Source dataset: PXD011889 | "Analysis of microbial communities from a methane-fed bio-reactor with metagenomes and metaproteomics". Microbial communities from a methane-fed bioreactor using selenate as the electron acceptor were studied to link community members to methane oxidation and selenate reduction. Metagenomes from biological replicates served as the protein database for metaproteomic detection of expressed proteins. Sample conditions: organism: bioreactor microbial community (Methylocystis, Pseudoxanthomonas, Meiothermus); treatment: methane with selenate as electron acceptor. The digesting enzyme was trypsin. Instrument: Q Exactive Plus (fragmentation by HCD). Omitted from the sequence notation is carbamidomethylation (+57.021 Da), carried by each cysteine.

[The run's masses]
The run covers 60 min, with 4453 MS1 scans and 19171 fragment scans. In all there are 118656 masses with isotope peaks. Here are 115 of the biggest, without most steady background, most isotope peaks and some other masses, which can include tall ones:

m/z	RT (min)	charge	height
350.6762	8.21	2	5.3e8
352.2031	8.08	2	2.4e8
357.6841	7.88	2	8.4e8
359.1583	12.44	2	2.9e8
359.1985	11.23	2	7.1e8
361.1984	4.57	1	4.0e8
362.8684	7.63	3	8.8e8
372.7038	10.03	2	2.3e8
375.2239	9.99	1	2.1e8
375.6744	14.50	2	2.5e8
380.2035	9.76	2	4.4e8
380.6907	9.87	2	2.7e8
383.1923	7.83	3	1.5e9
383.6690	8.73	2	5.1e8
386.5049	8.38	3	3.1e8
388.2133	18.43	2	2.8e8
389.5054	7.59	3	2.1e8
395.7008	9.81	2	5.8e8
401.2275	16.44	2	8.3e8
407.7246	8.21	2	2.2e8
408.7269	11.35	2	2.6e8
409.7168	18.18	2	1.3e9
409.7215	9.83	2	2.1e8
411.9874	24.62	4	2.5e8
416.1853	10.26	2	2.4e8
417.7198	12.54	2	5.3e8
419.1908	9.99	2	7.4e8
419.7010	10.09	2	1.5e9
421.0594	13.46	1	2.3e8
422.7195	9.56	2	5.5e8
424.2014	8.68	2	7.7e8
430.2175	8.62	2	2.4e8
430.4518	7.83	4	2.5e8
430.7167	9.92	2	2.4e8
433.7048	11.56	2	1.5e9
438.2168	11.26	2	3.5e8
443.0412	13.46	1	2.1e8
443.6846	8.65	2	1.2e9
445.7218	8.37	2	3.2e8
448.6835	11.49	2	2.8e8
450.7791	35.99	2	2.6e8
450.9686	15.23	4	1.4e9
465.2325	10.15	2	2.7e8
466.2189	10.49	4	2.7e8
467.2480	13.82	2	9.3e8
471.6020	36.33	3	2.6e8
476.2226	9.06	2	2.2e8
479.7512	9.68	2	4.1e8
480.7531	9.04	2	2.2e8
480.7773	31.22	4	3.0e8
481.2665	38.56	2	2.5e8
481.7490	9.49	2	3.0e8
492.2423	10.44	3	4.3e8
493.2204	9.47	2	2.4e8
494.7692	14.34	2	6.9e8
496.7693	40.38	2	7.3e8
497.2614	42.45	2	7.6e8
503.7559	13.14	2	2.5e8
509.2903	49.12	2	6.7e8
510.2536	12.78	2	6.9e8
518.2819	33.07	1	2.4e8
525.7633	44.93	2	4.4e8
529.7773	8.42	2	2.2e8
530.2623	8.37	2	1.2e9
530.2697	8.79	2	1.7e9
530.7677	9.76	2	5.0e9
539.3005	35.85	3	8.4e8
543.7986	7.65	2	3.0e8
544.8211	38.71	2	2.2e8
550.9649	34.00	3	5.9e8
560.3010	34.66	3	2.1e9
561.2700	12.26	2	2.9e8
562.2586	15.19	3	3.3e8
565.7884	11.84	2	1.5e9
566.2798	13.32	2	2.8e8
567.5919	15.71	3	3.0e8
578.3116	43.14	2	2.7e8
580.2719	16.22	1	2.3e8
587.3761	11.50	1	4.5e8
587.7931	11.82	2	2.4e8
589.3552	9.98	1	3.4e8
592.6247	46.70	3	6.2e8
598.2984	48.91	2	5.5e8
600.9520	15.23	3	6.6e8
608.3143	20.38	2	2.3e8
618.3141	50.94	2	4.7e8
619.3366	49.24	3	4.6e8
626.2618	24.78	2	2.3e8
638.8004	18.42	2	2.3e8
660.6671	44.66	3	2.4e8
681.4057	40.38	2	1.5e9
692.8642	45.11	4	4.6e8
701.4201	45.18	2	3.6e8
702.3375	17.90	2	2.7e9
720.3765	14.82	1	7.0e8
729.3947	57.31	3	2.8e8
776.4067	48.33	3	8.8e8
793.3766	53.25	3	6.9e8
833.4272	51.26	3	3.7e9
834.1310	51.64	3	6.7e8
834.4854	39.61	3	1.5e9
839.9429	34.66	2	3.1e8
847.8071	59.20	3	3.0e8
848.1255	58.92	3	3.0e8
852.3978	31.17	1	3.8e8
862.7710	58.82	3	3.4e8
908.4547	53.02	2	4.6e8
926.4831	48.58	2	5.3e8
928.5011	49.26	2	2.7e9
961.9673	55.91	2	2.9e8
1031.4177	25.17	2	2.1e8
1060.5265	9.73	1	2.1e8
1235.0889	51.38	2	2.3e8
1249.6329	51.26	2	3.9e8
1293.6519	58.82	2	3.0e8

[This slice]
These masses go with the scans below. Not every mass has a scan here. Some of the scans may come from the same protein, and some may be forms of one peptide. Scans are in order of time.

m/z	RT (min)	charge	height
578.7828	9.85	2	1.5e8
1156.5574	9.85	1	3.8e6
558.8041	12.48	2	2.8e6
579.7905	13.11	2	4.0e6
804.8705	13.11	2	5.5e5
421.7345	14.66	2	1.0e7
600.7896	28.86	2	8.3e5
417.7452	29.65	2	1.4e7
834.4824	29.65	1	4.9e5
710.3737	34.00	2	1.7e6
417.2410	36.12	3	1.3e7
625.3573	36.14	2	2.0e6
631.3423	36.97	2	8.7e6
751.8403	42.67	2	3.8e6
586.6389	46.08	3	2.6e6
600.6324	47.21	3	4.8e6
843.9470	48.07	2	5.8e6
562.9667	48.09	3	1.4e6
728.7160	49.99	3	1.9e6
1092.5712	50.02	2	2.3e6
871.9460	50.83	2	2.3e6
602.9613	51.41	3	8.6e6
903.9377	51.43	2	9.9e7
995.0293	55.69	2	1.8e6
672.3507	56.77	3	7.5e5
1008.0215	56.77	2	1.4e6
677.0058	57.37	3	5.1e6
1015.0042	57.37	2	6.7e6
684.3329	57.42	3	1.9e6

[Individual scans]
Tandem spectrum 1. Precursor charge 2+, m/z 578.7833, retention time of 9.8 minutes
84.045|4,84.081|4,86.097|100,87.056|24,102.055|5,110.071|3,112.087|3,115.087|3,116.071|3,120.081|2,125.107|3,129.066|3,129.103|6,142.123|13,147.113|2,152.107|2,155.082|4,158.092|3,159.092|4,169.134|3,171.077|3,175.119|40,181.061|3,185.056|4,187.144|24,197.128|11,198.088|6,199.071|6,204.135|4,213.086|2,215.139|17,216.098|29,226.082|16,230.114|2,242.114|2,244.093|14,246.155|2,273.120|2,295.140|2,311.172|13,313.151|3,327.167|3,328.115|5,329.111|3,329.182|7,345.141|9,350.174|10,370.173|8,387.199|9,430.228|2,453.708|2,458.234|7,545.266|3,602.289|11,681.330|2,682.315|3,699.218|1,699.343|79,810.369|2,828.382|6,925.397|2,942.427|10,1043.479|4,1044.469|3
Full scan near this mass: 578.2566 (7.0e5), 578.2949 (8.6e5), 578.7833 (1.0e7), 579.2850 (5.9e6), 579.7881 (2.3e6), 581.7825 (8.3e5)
Shortlist: {"ITNEPGSAPDR": "near certain"}
Matched peaks:
ion	m/z
imm. L/I	86.097
y_1	175.119
internal TN	216.098
imm. N	87.056
a_2	187.144
b_2	215.139
internal NE-H2O	226.082
internal NE	244.093
b_3-H2O	311.172
y_6	602.289
b_2-H2O	197.128
y_9	942.427
y_7(2+)	350.174
internal TNE	345.141
y_3	387.199
y_3-NH3	370.173
b_3	329.182
y_4	458.234
internal TN-H2O	198.088
y_8	828.382
imm. E	102.055
y_10	1043.479
internal PG	155.082
imm. E-H2O	84.045
y_5	545.266
imm. R-NH3	112.087
internal PGSA	313.151
y_1-NH3	158.092
y_8-H2O	810.369
internal PD	213.086
y_2-NH3	273.120
y_9-NH3	925.397
internal PGS	242.114

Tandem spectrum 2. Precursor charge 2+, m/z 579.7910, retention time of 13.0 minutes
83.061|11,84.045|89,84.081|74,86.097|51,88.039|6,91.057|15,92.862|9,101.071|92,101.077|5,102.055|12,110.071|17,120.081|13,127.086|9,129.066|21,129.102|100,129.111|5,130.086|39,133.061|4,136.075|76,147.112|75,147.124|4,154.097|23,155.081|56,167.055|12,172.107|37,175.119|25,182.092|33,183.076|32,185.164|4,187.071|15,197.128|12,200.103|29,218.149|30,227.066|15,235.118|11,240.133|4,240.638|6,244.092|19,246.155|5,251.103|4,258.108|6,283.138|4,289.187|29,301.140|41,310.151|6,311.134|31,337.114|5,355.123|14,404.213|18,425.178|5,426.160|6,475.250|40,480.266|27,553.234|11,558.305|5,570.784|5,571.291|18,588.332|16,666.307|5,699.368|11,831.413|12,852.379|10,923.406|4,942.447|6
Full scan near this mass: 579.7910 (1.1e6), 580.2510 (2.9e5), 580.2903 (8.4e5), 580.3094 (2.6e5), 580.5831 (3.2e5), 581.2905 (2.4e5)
Shortlist: {"QAQDQIADAAK": "near certain"}
Matched peaks:
ion	m/z
y_1-H2O	129.102
a_1	101.071
imm. Q-NH3	84.045
y_1	147.112
imm. K-NH3	84.081
imm. L/I	86.097
y_5	475.250
y_1-NH3	130.086
a_2	172.107
b_2-H2O	182.092
b_2-NH3	183.076
b_3-NH3	311.134
y_2	218.149
y_3	289.187
b_2	200.103
internal QD	244.092
y_4	404.213
y_6	588.332
internal AD	187.071
y_8	831.413
y_7-NH3	699.368
b_5-H2O	553.234
b_8-H2O	852.379
b_4-NH3	426.160
internal ADA	258.108
imm. D	88.039
b_3-H2O	310.151
y_9-NH3	942.447
b_4-H2O	425.178
parent-H2O(2+)	570.784

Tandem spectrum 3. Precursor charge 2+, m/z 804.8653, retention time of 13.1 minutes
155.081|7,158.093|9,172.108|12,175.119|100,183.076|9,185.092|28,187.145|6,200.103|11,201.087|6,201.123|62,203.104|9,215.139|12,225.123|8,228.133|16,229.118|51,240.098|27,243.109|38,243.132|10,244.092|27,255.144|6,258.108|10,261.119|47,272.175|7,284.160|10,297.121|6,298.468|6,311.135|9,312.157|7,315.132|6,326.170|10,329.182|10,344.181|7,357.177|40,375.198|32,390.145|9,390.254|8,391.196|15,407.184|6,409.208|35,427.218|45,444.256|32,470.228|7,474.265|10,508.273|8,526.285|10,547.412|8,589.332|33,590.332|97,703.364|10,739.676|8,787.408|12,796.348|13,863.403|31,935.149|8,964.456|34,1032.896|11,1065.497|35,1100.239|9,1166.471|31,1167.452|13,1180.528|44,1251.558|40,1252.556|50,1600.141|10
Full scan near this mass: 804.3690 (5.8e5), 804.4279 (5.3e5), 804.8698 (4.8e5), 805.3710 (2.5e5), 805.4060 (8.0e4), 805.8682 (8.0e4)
Shortlist: {"VEQADTTCQTVAER selected as M+1": "very likely"}
Matched peaks:
ion	m/z
y_1	175.119
a_2	201.123
b_2	229.118
y_11 13C	1252.556
y_10	1180.528
b_3	357.177
y_11	1251.558
y_9	1065.497
y_8	964.456
y_3	375.198
y_7	863.403
a_3	329.182
y_4	474.265
y_6	703.364
y_1-NH3	158.093
internal TCQ	390.145
internal QAD	315.132

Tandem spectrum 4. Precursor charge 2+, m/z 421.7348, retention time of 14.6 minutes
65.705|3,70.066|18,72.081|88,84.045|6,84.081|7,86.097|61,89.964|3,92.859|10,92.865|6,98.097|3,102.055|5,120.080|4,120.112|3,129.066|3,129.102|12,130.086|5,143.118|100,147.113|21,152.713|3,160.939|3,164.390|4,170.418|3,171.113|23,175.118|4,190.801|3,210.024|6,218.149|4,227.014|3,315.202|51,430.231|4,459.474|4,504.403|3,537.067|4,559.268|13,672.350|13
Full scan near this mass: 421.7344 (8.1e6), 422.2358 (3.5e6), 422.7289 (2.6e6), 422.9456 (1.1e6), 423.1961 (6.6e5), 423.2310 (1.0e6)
Shortlist: {"AVIEDPAK": "near certain"}
Matched peaks:
ion	m/z
a_2	143.118
imm. V	72.081
imm. L/I	86.097
y_3	315.202
b_2	171.113
y_1	147.113
imm. P	70.066
y_6	672.350
y_5	559.268
y_1-H2O	129.102
imm. K-NH3	84.081
imm. E-H2O	84.045
y_1-NH3	130.086
imm. E	102.055
y_2	218.149
y_4	430.231

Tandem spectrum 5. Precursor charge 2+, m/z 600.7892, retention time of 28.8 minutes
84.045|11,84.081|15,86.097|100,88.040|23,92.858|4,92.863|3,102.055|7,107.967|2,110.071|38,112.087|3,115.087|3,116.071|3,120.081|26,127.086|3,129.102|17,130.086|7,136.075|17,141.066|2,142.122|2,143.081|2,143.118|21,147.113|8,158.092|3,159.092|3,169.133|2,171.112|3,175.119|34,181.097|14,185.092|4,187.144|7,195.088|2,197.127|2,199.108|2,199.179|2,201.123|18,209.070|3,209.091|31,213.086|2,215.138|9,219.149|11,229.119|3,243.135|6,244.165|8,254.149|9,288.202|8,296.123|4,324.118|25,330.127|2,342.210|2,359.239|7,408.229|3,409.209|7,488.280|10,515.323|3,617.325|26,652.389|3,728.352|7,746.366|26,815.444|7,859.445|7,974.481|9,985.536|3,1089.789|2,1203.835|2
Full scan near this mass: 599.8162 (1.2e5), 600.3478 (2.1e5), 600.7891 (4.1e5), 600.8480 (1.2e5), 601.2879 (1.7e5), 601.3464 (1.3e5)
Shortlist: {"EPDLEEEALR": "near certain"}
Matched peaks:
ion	m/z
imm. L/I	86.097
y_1	175.119
b_2-H2O	209.091
y_6	746.366
y_5	617.325
b_3-H2O	324.118
imm. D	88.040
internal DL-CO	201.123
imm. E-H2O	84.045
y_4	488.280
internal LE-CO	215.138
y_8	974.481
y_2	288.202
a_1	102.055
y_7	859.445
y_3	359.239
y_6-H2O	728.352
internal LE	243.135
internal PD-CO	185.092
y_1-NH3	158.092
imm. R-NH3	112.087
internal DL	229.119
internal PD	213.086
a_2	199.108
internal EEA	330.127
y_3-NH3	342.210

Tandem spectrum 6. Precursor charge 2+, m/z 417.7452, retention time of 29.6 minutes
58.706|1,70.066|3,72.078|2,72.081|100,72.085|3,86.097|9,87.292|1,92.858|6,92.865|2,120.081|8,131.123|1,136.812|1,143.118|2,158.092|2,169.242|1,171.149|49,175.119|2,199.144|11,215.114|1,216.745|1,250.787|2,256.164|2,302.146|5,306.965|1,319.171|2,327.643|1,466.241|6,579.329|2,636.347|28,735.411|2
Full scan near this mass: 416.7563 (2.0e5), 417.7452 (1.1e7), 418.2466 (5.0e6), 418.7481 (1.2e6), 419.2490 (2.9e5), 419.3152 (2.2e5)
Shortlist: {"VVGLFSGR": "near certain"}
Matched peaks:
ion	m/z
imm. V	72.081
a_2	171.149
y_6	636.347
b_2	199.144
imm. L/I	86.097
imm. F	120.081
y_4	466.241
y_3-NH3	302.146
y_7	735.411
y_5	579.329
y_1	175.119
b_3	256.164
y_3	319.171
y_1-NH3	158.092
y_2-NH3	215.114

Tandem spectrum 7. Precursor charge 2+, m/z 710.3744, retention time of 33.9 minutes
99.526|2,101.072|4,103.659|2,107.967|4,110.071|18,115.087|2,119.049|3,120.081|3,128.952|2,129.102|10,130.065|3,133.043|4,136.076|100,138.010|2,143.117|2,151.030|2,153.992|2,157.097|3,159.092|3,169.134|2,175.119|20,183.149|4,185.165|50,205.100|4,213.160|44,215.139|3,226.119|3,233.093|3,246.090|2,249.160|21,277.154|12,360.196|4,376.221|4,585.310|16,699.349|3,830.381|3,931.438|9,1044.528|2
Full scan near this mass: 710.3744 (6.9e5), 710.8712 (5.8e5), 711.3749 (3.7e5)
Shortlist: {"VLYLTMNPQGQR": "near certain"}
Matched peaks:
ion	m/z
imm. Y	136.076
a_2	185.165
b_2	213.160
internal LY-CO	249.160
y_1	175.119
y_5	585.310
internal LY	277.154
y_8	931.438
imm. Q	101.072
b_3	376.221
y_3	360.196
internal TM-CO	205.100
y_6	699.349
internal PQ	226.119
internal TM	233.093
internal LT	215.139
y_7	830.381
y_9	1044.528
internal MN	246.090

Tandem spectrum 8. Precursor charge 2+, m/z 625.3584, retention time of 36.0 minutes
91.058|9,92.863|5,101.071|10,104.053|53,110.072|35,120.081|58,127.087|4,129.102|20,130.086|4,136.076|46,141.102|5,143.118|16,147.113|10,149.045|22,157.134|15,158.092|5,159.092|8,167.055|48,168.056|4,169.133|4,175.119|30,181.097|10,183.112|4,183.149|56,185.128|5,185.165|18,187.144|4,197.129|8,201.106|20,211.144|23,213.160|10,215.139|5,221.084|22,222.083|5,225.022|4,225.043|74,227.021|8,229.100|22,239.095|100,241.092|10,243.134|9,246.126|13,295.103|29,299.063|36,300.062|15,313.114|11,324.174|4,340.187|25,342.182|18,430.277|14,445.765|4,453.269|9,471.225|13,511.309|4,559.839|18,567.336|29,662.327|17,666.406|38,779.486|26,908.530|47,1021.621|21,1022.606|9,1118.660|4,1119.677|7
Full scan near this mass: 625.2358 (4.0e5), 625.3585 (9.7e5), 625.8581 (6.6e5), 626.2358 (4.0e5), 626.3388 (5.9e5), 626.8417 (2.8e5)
Shortlist: {"MPIEIVHALAR": "near certain"}
Matched peaks:
ion	m/z
imm. M	104.053
y_8	908.530
y_6	666.406
imm. H	110.072
y_1	175.119
y_5	567.336
y_7	779.486
internal PIE	340.187
b_2	229.100
y_9	1021.621
a_2	201.106
y_10(2+)	559.839
b_3	342.182
y_4	430.277
b_4	471.225
internal PIEI	453.269
y_1-NH3	158.092
y_8-H2O(2+)	445.765
y_10	1118.660
b_3-H2O	324.174
y_9(2+)	511.309

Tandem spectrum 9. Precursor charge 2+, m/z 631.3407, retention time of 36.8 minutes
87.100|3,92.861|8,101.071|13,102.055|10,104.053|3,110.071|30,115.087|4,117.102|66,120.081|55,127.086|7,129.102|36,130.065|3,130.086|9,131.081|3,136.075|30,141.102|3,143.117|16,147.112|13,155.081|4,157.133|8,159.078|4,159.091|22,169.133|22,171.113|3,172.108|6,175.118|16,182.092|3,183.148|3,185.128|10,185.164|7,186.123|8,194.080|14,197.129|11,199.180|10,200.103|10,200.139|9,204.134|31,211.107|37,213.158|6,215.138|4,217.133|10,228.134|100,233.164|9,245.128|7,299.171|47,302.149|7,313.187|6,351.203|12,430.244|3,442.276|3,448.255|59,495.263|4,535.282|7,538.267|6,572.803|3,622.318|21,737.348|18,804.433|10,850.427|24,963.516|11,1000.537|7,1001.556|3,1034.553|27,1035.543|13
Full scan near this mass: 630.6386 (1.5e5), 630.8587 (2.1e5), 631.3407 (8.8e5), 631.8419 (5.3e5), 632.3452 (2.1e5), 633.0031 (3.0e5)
Shortlist: {"VQALLDSSPFGK": "near certain"}
Matched peaks:
ion	m/z
b_2	228.134
y_4	448.255
imm. F	120.081
b_3	299.171
b_2-NH3	211.107
y_1-H2O	129.102
y_2	204.134
y_10	1034.553
y_8	850.427
y_6	622.318
y_7	737.348
y_1	147.112
imm. Q	101.071
y_3	351.203
y_9	963.516
internal PF-CO	217.133
internal QA	200.103
internal AL	185.128
y_1-NH3	130.086
a_2	200.139
internal AL-CO	157.133
y_2-H2O	186.123
internal PF	245.128
internal PFG	302.149
y_5	535.282
internal QAL	313.187
internal QA-CO	172.108
y_11-H2O(2+)	572.803
y_4-H2O	430.244

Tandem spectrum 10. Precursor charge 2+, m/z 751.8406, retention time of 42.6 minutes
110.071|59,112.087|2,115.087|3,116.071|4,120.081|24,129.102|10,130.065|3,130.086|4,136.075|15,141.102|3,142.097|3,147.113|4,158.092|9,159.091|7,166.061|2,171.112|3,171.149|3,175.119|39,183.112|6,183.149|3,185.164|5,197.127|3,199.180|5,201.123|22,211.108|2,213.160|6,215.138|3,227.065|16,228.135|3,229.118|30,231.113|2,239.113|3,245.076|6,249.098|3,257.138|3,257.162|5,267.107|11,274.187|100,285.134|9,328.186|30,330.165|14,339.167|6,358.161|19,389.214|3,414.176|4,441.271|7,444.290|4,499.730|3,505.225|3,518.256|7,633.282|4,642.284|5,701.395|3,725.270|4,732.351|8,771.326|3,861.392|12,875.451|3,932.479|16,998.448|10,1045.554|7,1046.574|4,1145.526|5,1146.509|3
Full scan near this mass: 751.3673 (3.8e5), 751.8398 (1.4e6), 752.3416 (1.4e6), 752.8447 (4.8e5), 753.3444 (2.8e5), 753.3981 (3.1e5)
Shortlist: {"(ac)-SDIFHEVDEDVR": "near certain"}
Matched peaks:
ion	m/z
y_2	274.187
imm. H	110.071
y_1	175.119
internal DI	229.118
imm. F	120.081
internal DI-CO	201.123
b_3	358.161
b_2-H2O	227.065
a_3	330.165
y_7	861.392
internal HE	267.107
y_8	998.448
internal FH	285.134
y_1-NH3	158.092
y_6	732.351
y_4	518.256
b_2	245.076
b_5	642.284
y_2-NH3	257.162
y_9	1145.526
internal FHE	414.176
y_5	633.282
internal HE-H2O	249.098
b_6	771.326
internal HE-CO	239.113
y_3	389.214
internal FH-CO	257.138
y_8(2+)	499.730
b_4	505.225
imm. R-NH3	112.087

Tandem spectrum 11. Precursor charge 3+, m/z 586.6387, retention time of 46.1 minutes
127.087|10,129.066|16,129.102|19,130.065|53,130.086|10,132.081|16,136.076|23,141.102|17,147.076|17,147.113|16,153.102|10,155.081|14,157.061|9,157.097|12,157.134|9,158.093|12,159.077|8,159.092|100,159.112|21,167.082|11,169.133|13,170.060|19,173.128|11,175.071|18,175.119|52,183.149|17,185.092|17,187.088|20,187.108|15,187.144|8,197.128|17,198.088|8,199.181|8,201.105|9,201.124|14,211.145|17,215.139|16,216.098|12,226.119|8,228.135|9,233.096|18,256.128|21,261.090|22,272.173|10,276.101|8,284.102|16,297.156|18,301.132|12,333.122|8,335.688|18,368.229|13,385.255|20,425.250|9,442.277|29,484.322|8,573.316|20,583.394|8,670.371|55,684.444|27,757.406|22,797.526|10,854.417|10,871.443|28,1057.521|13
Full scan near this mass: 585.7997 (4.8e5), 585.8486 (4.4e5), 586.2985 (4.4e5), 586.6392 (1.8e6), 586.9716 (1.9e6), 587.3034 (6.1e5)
Shortlist: {"SSVGASVLWNSPMGPIR": "near certain"}
Matched peaks:
ion	m/z
imm. W	159.092
y_6	670.371
y_1	175.119
y_4	442.277
y_8	871.443
y_7	757.406
internal SV-CO	159.112
b_3-H2O	256.128
y_5	573.316
y_3	385.255
internal VG-CO	129.102
y_6(2+)	335.688
b_2	175.071
a_2	147.076
internal SP	185.092
internal PI	211.145
internal PI-CO	183.149
internal GA	129.066
internal SV	187.108
internal GP	155.081
y_3-NH3	368.229
y_9	1057.521
internal VG	157.097
y_1-NH3	158.093
internal GAS	216.098
internal SP-H2O	167.082
y_8-NH3	854.417
internal GP-CO	127.087
y_4-NH3	425.250
internal VGA	228.135
b_2-H2O	157.061
internal AS	159.077
internal GAS-H2O	198.088

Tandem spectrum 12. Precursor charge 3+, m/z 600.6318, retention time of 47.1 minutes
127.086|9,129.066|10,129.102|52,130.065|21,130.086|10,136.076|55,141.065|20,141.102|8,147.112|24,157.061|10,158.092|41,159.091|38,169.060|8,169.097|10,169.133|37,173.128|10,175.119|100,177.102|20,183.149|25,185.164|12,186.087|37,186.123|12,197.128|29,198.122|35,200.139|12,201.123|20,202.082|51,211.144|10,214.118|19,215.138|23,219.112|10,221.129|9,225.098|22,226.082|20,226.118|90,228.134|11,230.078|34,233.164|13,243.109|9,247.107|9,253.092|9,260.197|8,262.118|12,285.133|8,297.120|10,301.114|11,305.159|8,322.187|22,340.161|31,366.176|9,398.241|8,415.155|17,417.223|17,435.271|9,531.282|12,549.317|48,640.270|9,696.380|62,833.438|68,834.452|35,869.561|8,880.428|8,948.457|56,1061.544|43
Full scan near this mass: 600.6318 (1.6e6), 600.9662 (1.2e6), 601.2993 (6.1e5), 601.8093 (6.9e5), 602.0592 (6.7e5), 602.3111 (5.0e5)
Shortlist: {"PQNADNVLDHFNLFR": "near certain"}
Matched peaks:
ion	m/z
y_1	175.119
b_2	226.118
y_6	833.438
y_5	696.380
y_7	948.457
internal DN-CO	202.082
y_4	549.317
y_8	1061.544
y_1-NH3	158.092
internal NA	186.087
a_2	198.122
internal DN	230.078
b_3	340.161
internal DH-CO	225.098
y_2	322.187
internal NV	214.118
y_6(2+)	417.223
internal NADN	415.155
internal NV-CO	186.123
y_8(2+)	531.282
internal NL-CO	200.139
internal FN	262.118
internal NL	228.134
internal NAD	301.114
y_3	435.271
internal DH	253.092
internal QN	243.109
b_6	640.270
internal LDH	366.176
y_2-NH3	305.159
internal HF	285.133

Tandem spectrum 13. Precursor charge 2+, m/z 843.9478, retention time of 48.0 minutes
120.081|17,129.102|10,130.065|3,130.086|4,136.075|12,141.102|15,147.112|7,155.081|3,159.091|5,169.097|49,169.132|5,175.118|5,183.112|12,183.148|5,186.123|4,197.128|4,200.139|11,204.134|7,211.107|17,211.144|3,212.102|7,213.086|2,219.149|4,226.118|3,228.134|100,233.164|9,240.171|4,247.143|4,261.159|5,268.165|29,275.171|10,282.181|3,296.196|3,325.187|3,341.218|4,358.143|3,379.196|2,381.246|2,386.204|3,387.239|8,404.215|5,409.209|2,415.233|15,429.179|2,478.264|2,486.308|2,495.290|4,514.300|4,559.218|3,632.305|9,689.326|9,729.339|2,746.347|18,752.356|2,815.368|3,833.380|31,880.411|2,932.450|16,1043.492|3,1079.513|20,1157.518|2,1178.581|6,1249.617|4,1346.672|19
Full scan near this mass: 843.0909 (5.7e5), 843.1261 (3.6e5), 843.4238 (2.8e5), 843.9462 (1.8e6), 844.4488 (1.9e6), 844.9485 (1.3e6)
Shortlist: {"LNIPAVFVSGGPMEAGK": "near certain"}
Matched peaks:
ion	m/z
b_2	228.134
internal PA	169.097
y_9	833.380
internal PAV	268.165
y_11	1079.513
y_14	1346.672
y_8	746.347
b_2-NH3	211.107
imm. F	120.081
y_10	932.450
internal PA-CO	141.102
internal PAVF	415.233
a_2	200.139
y_1-H2O	129.102
y_3	275.171
y_6	632.305
y_7	689.326
y_1	147.112
y_2	204.134
internal GGP	212.102
y_12	1178.581
y_4	404.215
internal IP-CO	183.148
internal PAVFV	514.300
y_13	1249.617
internal VF	247.143
internal VF-CO	219.149
y_1-NH3	130.086
y_2-H2O	186.123
b_3	341.218
internal PME	358.143
y_4-H2O	386.204
internal GP	155.081
internal IPA	282.181
internal IP	211.144
y_9-H2O	815.368
internal NIP	325.187
internal IPAV	381.246
internal PMEA	429.179

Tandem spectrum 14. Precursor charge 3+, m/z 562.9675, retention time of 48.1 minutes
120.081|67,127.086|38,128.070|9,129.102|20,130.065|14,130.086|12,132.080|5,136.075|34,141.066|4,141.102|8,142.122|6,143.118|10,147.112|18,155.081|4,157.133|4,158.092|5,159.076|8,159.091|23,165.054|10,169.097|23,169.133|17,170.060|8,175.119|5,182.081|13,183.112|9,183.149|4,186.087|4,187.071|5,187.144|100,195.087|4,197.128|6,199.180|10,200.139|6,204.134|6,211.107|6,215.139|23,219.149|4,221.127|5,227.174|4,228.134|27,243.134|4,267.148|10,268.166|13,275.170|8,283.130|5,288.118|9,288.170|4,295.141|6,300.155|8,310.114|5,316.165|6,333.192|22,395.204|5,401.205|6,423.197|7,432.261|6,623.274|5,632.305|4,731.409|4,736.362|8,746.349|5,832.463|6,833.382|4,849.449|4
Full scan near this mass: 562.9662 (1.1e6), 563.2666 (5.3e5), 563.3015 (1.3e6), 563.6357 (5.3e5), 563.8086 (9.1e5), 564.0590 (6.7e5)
The same neutral mass as scan 13, at another charge and at about the same time. The peaks in common include scan 13's b_2, y_1, y_2, y_3, y_6, y_8 and y_9.
Shortlist: {"LNIPAVFVSGGPMEAGK": "very likely"}
Matched peaks:
ion	m/z
imm. F	120.081
b_2	228.134
y_1-H2O	129.102
y_1	147.112
internal PAV	268.166
y_1-NH3	130.086
y_3	275.170
y_2	204.134
a_2	200.139
b_2-NH3	211.107
y_8	746.349
y_9	833.382
y_6	632.305

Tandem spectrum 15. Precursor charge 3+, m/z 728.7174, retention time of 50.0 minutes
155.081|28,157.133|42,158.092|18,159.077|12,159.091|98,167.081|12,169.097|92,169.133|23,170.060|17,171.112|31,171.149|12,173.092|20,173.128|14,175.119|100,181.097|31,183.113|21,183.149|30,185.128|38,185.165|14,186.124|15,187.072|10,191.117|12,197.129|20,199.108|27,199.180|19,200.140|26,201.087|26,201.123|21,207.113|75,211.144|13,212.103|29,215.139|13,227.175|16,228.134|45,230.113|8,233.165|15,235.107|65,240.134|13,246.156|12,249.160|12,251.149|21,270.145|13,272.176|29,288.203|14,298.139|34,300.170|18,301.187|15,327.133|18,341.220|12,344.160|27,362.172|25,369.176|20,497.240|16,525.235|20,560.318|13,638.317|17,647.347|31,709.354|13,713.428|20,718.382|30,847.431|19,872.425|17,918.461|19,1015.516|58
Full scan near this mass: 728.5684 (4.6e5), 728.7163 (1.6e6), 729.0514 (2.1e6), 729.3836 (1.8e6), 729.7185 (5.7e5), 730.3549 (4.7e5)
Shortlist: {"YALPTYYIIAPAEASSNLAR": "near certain"}
Matched peaks:
ion	m/z
y_1	175.119
a_2	207.113
b_2	235.107
y_10	1015.516
internal PAE	298.139
y_6	647.347
y_7	718.382
internal PTY-H2O	344.160
internal PTY	362.172
internal APAE	369.176
internal PTYY	525.235
y_8	847.431
y_9	918.461
y_1-NH3	158.092
b_7	872.425
internal PTYYI	638.317
b_6	709.354
y_5	560.318
internal APA	240.134
y_2	246.156

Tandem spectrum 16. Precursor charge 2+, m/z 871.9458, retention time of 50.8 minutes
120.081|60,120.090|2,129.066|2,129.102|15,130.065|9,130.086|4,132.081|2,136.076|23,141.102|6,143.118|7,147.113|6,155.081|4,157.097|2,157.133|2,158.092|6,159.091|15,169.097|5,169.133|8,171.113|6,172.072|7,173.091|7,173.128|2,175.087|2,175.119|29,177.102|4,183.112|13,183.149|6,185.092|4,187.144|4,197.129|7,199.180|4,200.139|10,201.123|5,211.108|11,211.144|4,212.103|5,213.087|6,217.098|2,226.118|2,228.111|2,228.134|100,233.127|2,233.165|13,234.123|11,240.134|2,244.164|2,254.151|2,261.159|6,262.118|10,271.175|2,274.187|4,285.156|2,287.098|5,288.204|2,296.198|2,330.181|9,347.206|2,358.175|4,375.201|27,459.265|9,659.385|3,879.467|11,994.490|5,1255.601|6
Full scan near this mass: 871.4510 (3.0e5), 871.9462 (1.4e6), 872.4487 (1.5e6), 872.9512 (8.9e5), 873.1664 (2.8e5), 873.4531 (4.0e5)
Shortlist: {"INFLGGFDGYTVGNLR": "near certain"}
Matched peaks:
ion	m/z
b_2	228.134
imm. F	120.081
y_1	175.119
b_3	375.201
imm. Y	136.076
internal VG-CO	129.102
internal FL-CO	233.165
internal TV-H2O	183.112
b_2-NH3	211.108
y_8	879.467
internal NF-CO	234.123
internal NF	262.118
a_2	200.139
y_4	459.265
internal LG-CO	143.118
internal GN	172.072
y_1-NH3	158.092
internal FL	261.159
y_12	1255.601
internal LG	171.113
y_9	994.490
internal TV	201.123
b_3-NH3	358.175
y_6	659.385
y_2	288.204
internal TV-CO	173.128
internal GNL	285.156
a_3	347.206
internal VG	157.097
y_2-NH3	271.175

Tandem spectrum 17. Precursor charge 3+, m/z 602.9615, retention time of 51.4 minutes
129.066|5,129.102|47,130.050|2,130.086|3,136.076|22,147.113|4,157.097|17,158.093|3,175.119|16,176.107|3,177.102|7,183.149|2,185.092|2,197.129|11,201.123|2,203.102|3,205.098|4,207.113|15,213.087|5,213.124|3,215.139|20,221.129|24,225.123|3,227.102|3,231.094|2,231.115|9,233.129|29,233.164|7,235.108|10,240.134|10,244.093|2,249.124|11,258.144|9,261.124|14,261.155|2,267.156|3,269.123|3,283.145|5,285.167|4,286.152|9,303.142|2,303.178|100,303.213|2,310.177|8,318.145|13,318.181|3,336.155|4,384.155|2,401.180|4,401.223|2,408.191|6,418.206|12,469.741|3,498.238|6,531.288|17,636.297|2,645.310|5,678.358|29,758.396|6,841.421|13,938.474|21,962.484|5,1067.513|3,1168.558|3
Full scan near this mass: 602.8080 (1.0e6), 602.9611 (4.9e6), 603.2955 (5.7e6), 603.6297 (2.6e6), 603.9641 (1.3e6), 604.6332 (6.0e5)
Shortlist: {"GVTFSFTEPYFLDQR": "near certain"}
Matched peaks:
ion	m/z
y_2	303.178
a_2	129.102
internal PY-CO	233.129
y_5	678.358
internal TF-CO	221.129
imm. Y	136.076
y_7	938.474
y_4	531.288
b_2	157.097
y_1	175.119
internal FS-CO	207.113
internal PY	261.124
internal TFS-H2O	318.145
y_6	841.421
y_3	418.206
internal TF	249.124
b_3-H2O	240.134
internal FS	235.108
y_2-NH3	286.152
b_3	258.144
internal TF-H2O	231.115
internal PYF	408.191
y_2-H2O	285.167
internal TFS	336.155
y_3-NH3	401.180
y_1-NH3	158.093
y_7(2+)	469.741
y_9	1168.558
internal EP	227.102
y_8	1067.513
internal DQ	244.093
internal VT	201.123

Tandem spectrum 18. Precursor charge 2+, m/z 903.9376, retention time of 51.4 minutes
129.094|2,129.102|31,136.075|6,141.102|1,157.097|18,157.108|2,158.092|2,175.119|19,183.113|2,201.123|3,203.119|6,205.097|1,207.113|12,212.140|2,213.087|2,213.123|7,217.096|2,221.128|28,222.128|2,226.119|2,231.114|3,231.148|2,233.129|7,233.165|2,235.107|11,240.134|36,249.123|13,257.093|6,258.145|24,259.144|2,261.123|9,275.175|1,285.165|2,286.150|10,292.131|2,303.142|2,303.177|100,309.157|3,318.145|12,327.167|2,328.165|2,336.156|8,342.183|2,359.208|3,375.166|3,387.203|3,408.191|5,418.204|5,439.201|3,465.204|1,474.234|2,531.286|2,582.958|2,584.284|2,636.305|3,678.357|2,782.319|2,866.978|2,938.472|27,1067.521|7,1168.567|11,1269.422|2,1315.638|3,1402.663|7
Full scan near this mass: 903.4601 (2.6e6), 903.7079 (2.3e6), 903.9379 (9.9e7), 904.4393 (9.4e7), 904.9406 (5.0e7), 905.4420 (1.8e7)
Same neutral mass as scan 17, at another charge and at about the same time. Shared peaks include scan 17's y_1, y_2, y_3, y_4, y_5, y_7, y_8 and y_9.
Shortlist: {"GVTFSFTEPYFLDQR": "near certain"}
Matched peaks:
ion	m/z
y_2	303.177
b_3-H2O	240.134
a_2	129.102
internal TF-CO	221.128
y_7	938.472
b_3	258.145
y_1	175.119
b_2	157.097
internal TF	249.123
internal FS-CO	207.113
internal TFS-H2O	318.145
y_9	1168.567
internal FS	235.107
y_2-NH3	286.150
internal PY	261.123
internal TFS	336.156
y_8	1067.521
y_11	1402.663
internal PY-CO	233.129
imm. Y	136.075
y_3	418.204
internal PYF	408.191
b_4-H2O	387.203
internal VT	201.123
internal TF-H2O	231.114
internal PYFLD	636.305
y_10	1315.638
b_5-H2O	474.234
y_4	531.286
y_1-H2O	157.108
internal VT-H2O	183.113
y_2-H2O	285.165
y_5	678.357
internal FS-H2O	217.096
y_1-NH3	158.092

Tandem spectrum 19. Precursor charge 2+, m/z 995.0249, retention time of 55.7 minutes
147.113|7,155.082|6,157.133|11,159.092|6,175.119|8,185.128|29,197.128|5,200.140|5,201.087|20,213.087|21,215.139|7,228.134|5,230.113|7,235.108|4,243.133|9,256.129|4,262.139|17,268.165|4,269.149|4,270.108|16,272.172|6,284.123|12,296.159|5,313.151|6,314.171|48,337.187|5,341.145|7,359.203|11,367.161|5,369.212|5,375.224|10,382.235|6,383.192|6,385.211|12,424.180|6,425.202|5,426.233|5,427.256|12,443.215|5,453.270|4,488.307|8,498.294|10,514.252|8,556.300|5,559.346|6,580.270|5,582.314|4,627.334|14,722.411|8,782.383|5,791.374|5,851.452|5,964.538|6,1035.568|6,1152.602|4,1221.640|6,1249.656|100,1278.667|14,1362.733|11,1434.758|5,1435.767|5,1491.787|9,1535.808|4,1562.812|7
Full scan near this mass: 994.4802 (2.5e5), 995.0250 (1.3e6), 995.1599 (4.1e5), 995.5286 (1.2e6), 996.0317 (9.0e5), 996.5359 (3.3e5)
Shortlist: {"LGPDATGVGWALEYALIDK": "very likely"}
Matched peaks:
ion	m/z
y_2	262.139
y_11	1278.667
y_3	375.224
y_6	722.411
y_4	488.307
y_1	147.113
y_9	1035.568
y_5	559.346
y_8	964.538
b_4	383.192
imm. W	159.092
y_10	1221.640
y_13 13C	1435.767
y_13	1434.758
y_7	851.452
y_14	1535.808
b_3	268.165

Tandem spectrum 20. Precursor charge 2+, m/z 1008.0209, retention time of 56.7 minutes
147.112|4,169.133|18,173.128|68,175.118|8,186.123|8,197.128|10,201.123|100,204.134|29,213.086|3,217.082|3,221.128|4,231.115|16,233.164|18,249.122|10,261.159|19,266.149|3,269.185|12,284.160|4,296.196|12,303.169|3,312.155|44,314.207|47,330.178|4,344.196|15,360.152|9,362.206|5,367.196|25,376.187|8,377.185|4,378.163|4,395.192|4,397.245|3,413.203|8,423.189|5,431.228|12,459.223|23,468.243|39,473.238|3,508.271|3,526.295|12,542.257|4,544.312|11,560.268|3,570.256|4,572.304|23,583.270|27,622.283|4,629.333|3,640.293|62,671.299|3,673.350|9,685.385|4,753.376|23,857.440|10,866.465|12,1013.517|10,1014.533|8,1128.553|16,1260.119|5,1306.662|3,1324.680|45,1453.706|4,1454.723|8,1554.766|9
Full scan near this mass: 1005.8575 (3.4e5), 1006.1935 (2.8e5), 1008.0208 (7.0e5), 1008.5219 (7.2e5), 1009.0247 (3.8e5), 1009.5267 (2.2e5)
Shortlist: {"SLLFTEPVDFLIGN(deam)TYGK": "near certain"}
Matched peaks:
ion	m/z
b_2	201.123
a_2	173.128
y_6	640.293
b_3	314.207
y_12	1324.680
internal PVD	312.155
y_4	468.243
y_2	204.134
y_5	583.270
y_3	367.196
internal PVDF	459.223
internal PVDFL	572.304
y_7	753.376
internal LF	261.159
internal LF-CO	233.164
internal PV-CO	169.133
y_10	1128.553
internal LFT-H2O	344.196
b_3-H2O	296.196
y_8	866.465
b_5-H2O	544.312
internal FT	249.122
internal PV	197.128
internal FTE-H2O	360.152
y_14	1554.766
b_6-H2O	673.350
internal DFL	376.187
y_2-H2O	186.123
internal LFT	362.206
y_1	147.112
y_13	1453.706
internal FT-CO	221.128
internal FTE	378.163
y_6-H2O	622.283
internal N(deam)T	217.082
y_12-H2O	1306.662

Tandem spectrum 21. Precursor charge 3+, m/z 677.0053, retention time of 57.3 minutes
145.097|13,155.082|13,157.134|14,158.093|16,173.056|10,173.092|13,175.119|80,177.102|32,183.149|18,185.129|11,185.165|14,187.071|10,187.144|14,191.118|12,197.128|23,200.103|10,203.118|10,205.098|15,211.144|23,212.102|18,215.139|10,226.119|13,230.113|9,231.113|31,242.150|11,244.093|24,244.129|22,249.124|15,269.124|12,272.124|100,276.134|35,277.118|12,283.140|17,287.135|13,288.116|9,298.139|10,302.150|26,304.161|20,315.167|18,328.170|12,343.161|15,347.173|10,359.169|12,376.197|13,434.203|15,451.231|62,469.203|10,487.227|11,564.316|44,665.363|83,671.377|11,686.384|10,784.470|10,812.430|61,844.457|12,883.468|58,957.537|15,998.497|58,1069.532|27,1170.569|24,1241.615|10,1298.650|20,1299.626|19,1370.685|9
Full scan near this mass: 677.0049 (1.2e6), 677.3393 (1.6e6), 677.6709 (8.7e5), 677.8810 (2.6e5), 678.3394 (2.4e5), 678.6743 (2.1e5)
Shortlist: {"GDVIAGFAGATADAFTLFER": "near certain"}
Matched peaks:
ion	m/z
b_3	272.124
y_5	665.363
y_1	175.119
y_3	451.231
y_6	812.430
y_7	883.468
y_8	998.497
y_4	564.316
internal AGF	276.134
internal GF-CO	177.102
internal FT-H2O	231.113
y_9	1069.532
y_10	1170.569
internal TL-H2O	197.128
a_3	244.129
y_12	1298.650
y_2	304.161
internal GAT-H2O	212.102
y_1-NH3	158.093
y_3-NH3	434.203
internal FT	249.124
internal GF	205.098
internal TL-CO	187.144
internal IA-CO	157.134
y_2-NH3	287.135
internal AT-H2O	155.082
y_3(2+)	226.119
internal AT-CO	145.097
internal AT	173.092
internal FE	277.118
internal IAG	242.150
internal IA	185.129
internal AD	187.071
y_11	1241.615
b_2	173.056
internal TL	215.139
internal AGFA	347.173
internal AGA	200.103
internal GAT	230.113

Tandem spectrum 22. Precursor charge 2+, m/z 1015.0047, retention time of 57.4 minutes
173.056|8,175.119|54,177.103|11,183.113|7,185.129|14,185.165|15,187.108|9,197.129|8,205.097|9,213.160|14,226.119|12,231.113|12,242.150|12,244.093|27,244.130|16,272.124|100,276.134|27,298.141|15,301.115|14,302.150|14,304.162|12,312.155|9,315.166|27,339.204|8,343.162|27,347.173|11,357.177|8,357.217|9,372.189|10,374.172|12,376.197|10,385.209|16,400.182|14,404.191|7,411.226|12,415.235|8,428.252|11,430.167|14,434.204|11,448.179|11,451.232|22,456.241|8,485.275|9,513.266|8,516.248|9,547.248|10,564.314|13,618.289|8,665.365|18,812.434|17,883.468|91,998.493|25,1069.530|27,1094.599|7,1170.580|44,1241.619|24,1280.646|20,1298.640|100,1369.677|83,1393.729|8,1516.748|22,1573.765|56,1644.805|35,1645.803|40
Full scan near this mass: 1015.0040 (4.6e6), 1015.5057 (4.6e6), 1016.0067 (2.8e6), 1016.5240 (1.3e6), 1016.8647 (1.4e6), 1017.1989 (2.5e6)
Same neutral mass as scan 21, at another charge and at about the same time. Recurring here: that scan's y_5, y_6, y_7, y_8, y_9, y_10, y_11 and y_12.
Shortlist: {"GDVIAGFAGATADAFTLFER": "near certain"}
Matched peaks:
ion	m/z
y_12	1298.640
b_3	272.124
y_7	883.468
y_13	1369.677
y_15	1573.765
y_1	175.119
y_10	1170.580
y_16 13C	1645.803
y_16	1644.805
internal AGF	276.134
y_9	1069.530
y_8	998.493
y_11	1241.619
y_14	1516.748
y_3	451.232
y_5	665.365
y_6	812.434
b_4	385.209
a_3	244.130
internal VI-CO	185.165
internal IA	185.129
internal VI	213.160
y_4	564.314
y_2	304.162
internal IAG	242.150
y_3-NH3	434.204
internal AGFA	347.173
internal GF-CO	177.103
a_5	428.252
internal GF	205.097
a_6	485.275
b_6	513.266
b_5	456.241
b_2	173.056

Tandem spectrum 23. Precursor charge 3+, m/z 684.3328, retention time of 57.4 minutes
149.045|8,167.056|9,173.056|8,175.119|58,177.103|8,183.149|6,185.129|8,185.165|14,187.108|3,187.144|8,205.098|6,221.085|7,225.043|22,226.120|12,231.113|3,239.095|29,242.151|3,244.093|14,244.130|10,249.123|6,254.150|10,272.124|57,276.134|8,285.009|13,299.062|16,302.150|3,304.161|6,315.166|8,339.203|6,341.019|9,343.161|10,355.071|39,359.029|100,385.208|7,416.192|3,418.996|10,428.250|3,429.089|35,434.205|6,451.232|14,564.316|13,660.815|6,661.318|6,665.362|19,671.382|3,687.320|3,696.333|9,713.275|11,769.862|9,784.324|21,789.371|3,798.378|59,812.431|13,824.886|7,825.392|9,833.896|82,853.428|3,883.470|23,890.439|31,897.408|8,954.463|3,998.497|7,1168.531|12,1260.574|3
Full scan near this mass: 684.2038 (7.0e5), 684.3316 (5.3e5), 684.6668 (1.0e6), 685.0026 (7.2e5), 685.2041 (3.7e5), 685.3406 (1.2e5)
Relative to scan 22, this peptide measures about 21.98 Da heavier. Recurring here: scan 22's b_4, y_1, y_2, y_3, y_4, y_5, y_6 and y_7.
Shortlist: {"GDVIAGFAGATADAFTLFER plus a sodium ion in place of a proton (+21.982 Da), site not determined": "very likely"}
Matched peaks:
ion	m/z
y_16(2+)	833.896
y_15(2+)	798.378
y_1	175.119
b_3	272.124
y_17(2+)	890.439
y_7	883.470
y_5	665.362
y_3	451.232
y_6	812.431
y_4	564.316
y_3(2+)	226.120
b_13	1168.531
a_3	244.130
y_14(2+)	769.862
y_13(2+)	696.333
y_16-H2O(2+) 13C	825.392
internal AGF	276.134
b_2	173.056
internal IA	185.129
internal GF-CO	177.103
y_16-H2O(2+)	824.886
b_4	385.208
y_12(2+) 13C	661.318
y_12(2+)	660.815
y_3-NH3	434.205
internal FT	249.123
internal GF	205.098
y_2	304.161
internal FT-H2O	231.113
y_15-H2O(2+)	789.371
internal IAG	242.151

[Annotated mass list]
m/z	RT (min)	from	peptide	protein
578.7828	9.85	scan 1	ITNEPGSAPDR	bamA
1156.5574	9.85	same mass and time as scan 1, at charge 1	ITNEPGSAPDR	bamA
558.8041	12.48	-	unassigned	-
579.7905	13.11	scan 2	QAQDQIADAAK	rpsB
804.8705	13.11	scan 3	VEQADTTCQTVAER selected as M+1	ABC transporter ATP-binding protein/permease (A0A3G8MAH3)
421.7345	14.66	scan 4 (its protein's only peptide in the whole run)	AVIEDPAK	Uncharacterized protein (A0A3G8M698) (rests on one peptide)
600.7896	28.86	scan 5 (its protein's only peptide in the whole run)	EPDLEEEALR	Membrane protein (A0A9W6GUS5) (rests on one peptide)
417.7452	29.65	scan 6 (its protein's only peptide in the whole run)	VVGLFSGR	ilvH (rests on one peptide)
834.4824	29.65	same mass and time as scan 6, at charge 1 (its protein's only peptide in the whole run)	VVGLFSGR	ilvH (rests on one peptide)
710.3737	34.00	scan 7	VLYLTMNPQGQR	ABC transporter ATP-binding protein/permease (A0A3G8MAH3)
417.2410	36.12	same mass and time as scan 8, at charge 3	MPIEIVHALAR	fumC
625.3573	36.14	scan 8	MPIEIVHALAR	fumC
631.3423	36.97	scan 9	VQALLDSSPFGK	nifK
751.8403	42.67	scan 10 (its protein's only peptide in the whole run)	(ac)-SDIFHEVDEDVR	Tetratricopeptide repeat protein (A0ABX6ELY0) (rests on one peptide)
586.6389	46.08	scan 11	SSVGASVLWNSPMGPIR	bamA
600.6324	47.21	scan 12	PQNADNVLDHFNLFR	nifK
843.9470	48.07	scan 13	LNIPAVFVSGGPMEAGK	ilvD
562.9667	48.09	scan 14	LNIPAVFVSGGPMEAGK	ilvD
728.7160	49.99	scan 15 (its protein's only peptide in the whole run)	YALPTYYIIAPAEASSNLAR	gatA (rests on one peptide)
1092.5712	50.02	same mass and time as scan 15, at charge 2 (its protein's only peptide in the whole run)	YALPTYYIIAPAEASSNLAR	gatA (rests on one peptide)
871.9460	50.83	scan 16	INFLGGFDGYTVGNLR	nifK
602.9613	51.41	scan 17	GVTFSFTEPYFLDQR	bamA
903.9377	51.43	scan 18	GVTFSFTEPYFLDQR	bamA
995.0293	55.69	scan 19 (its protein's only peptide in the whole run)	LGPDATGVGWALEYALIDK	Cation transporter (A0A9W6GZ77) (rests on one peptide)
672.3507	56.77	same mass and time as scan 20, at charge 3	SLLFTEPVDFLIGN(deam)TYGK	a variant or close relative of nifK
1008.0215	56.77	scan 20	SLLFTEPVDFLIGN(deam)TYGK	a variant or close relative of nifK
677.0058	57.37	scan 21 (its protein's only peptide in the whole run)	GDVIAGFAGATADAFTLFER	hslV (rests on one peptide)
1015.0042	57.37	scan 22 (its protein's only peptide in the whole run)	GDVIAGFAGATADAFTLFER	hslV (rests on one peptide)
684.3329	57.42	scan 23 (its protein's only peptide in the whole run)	GDVIAGFAGATADAFTLFER and a sodium ion in place of a proton (+21.982 Da), position not fixed by the fragments	hslV (rests on one peptide)

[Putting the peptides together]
- Scans 1, 11, 17 and 18: 3 peptides of Outer membrane protein assembly factor BamA (bamA, A0ABX6EGE8, Methylocystis rosea). These scans cover residues 337-347, 404-418 and 727-743 of its 769 residues.
- Scans 3 and 7: 2 peptides of ABC transporter ATP-binding protein/permease (EHO51_18765, A0A3G8MAH3, Methylocystis rosea). These scans cover residues 2-15 and 574-585 of its 608 residues.
- Scans 9, 12, 16 and 20: 4 peptides of Nitrogenase molybdenum-iron protein beta chain (nifK, A0A9W6GW08, Methylocystis echinoides) or of its close relatives.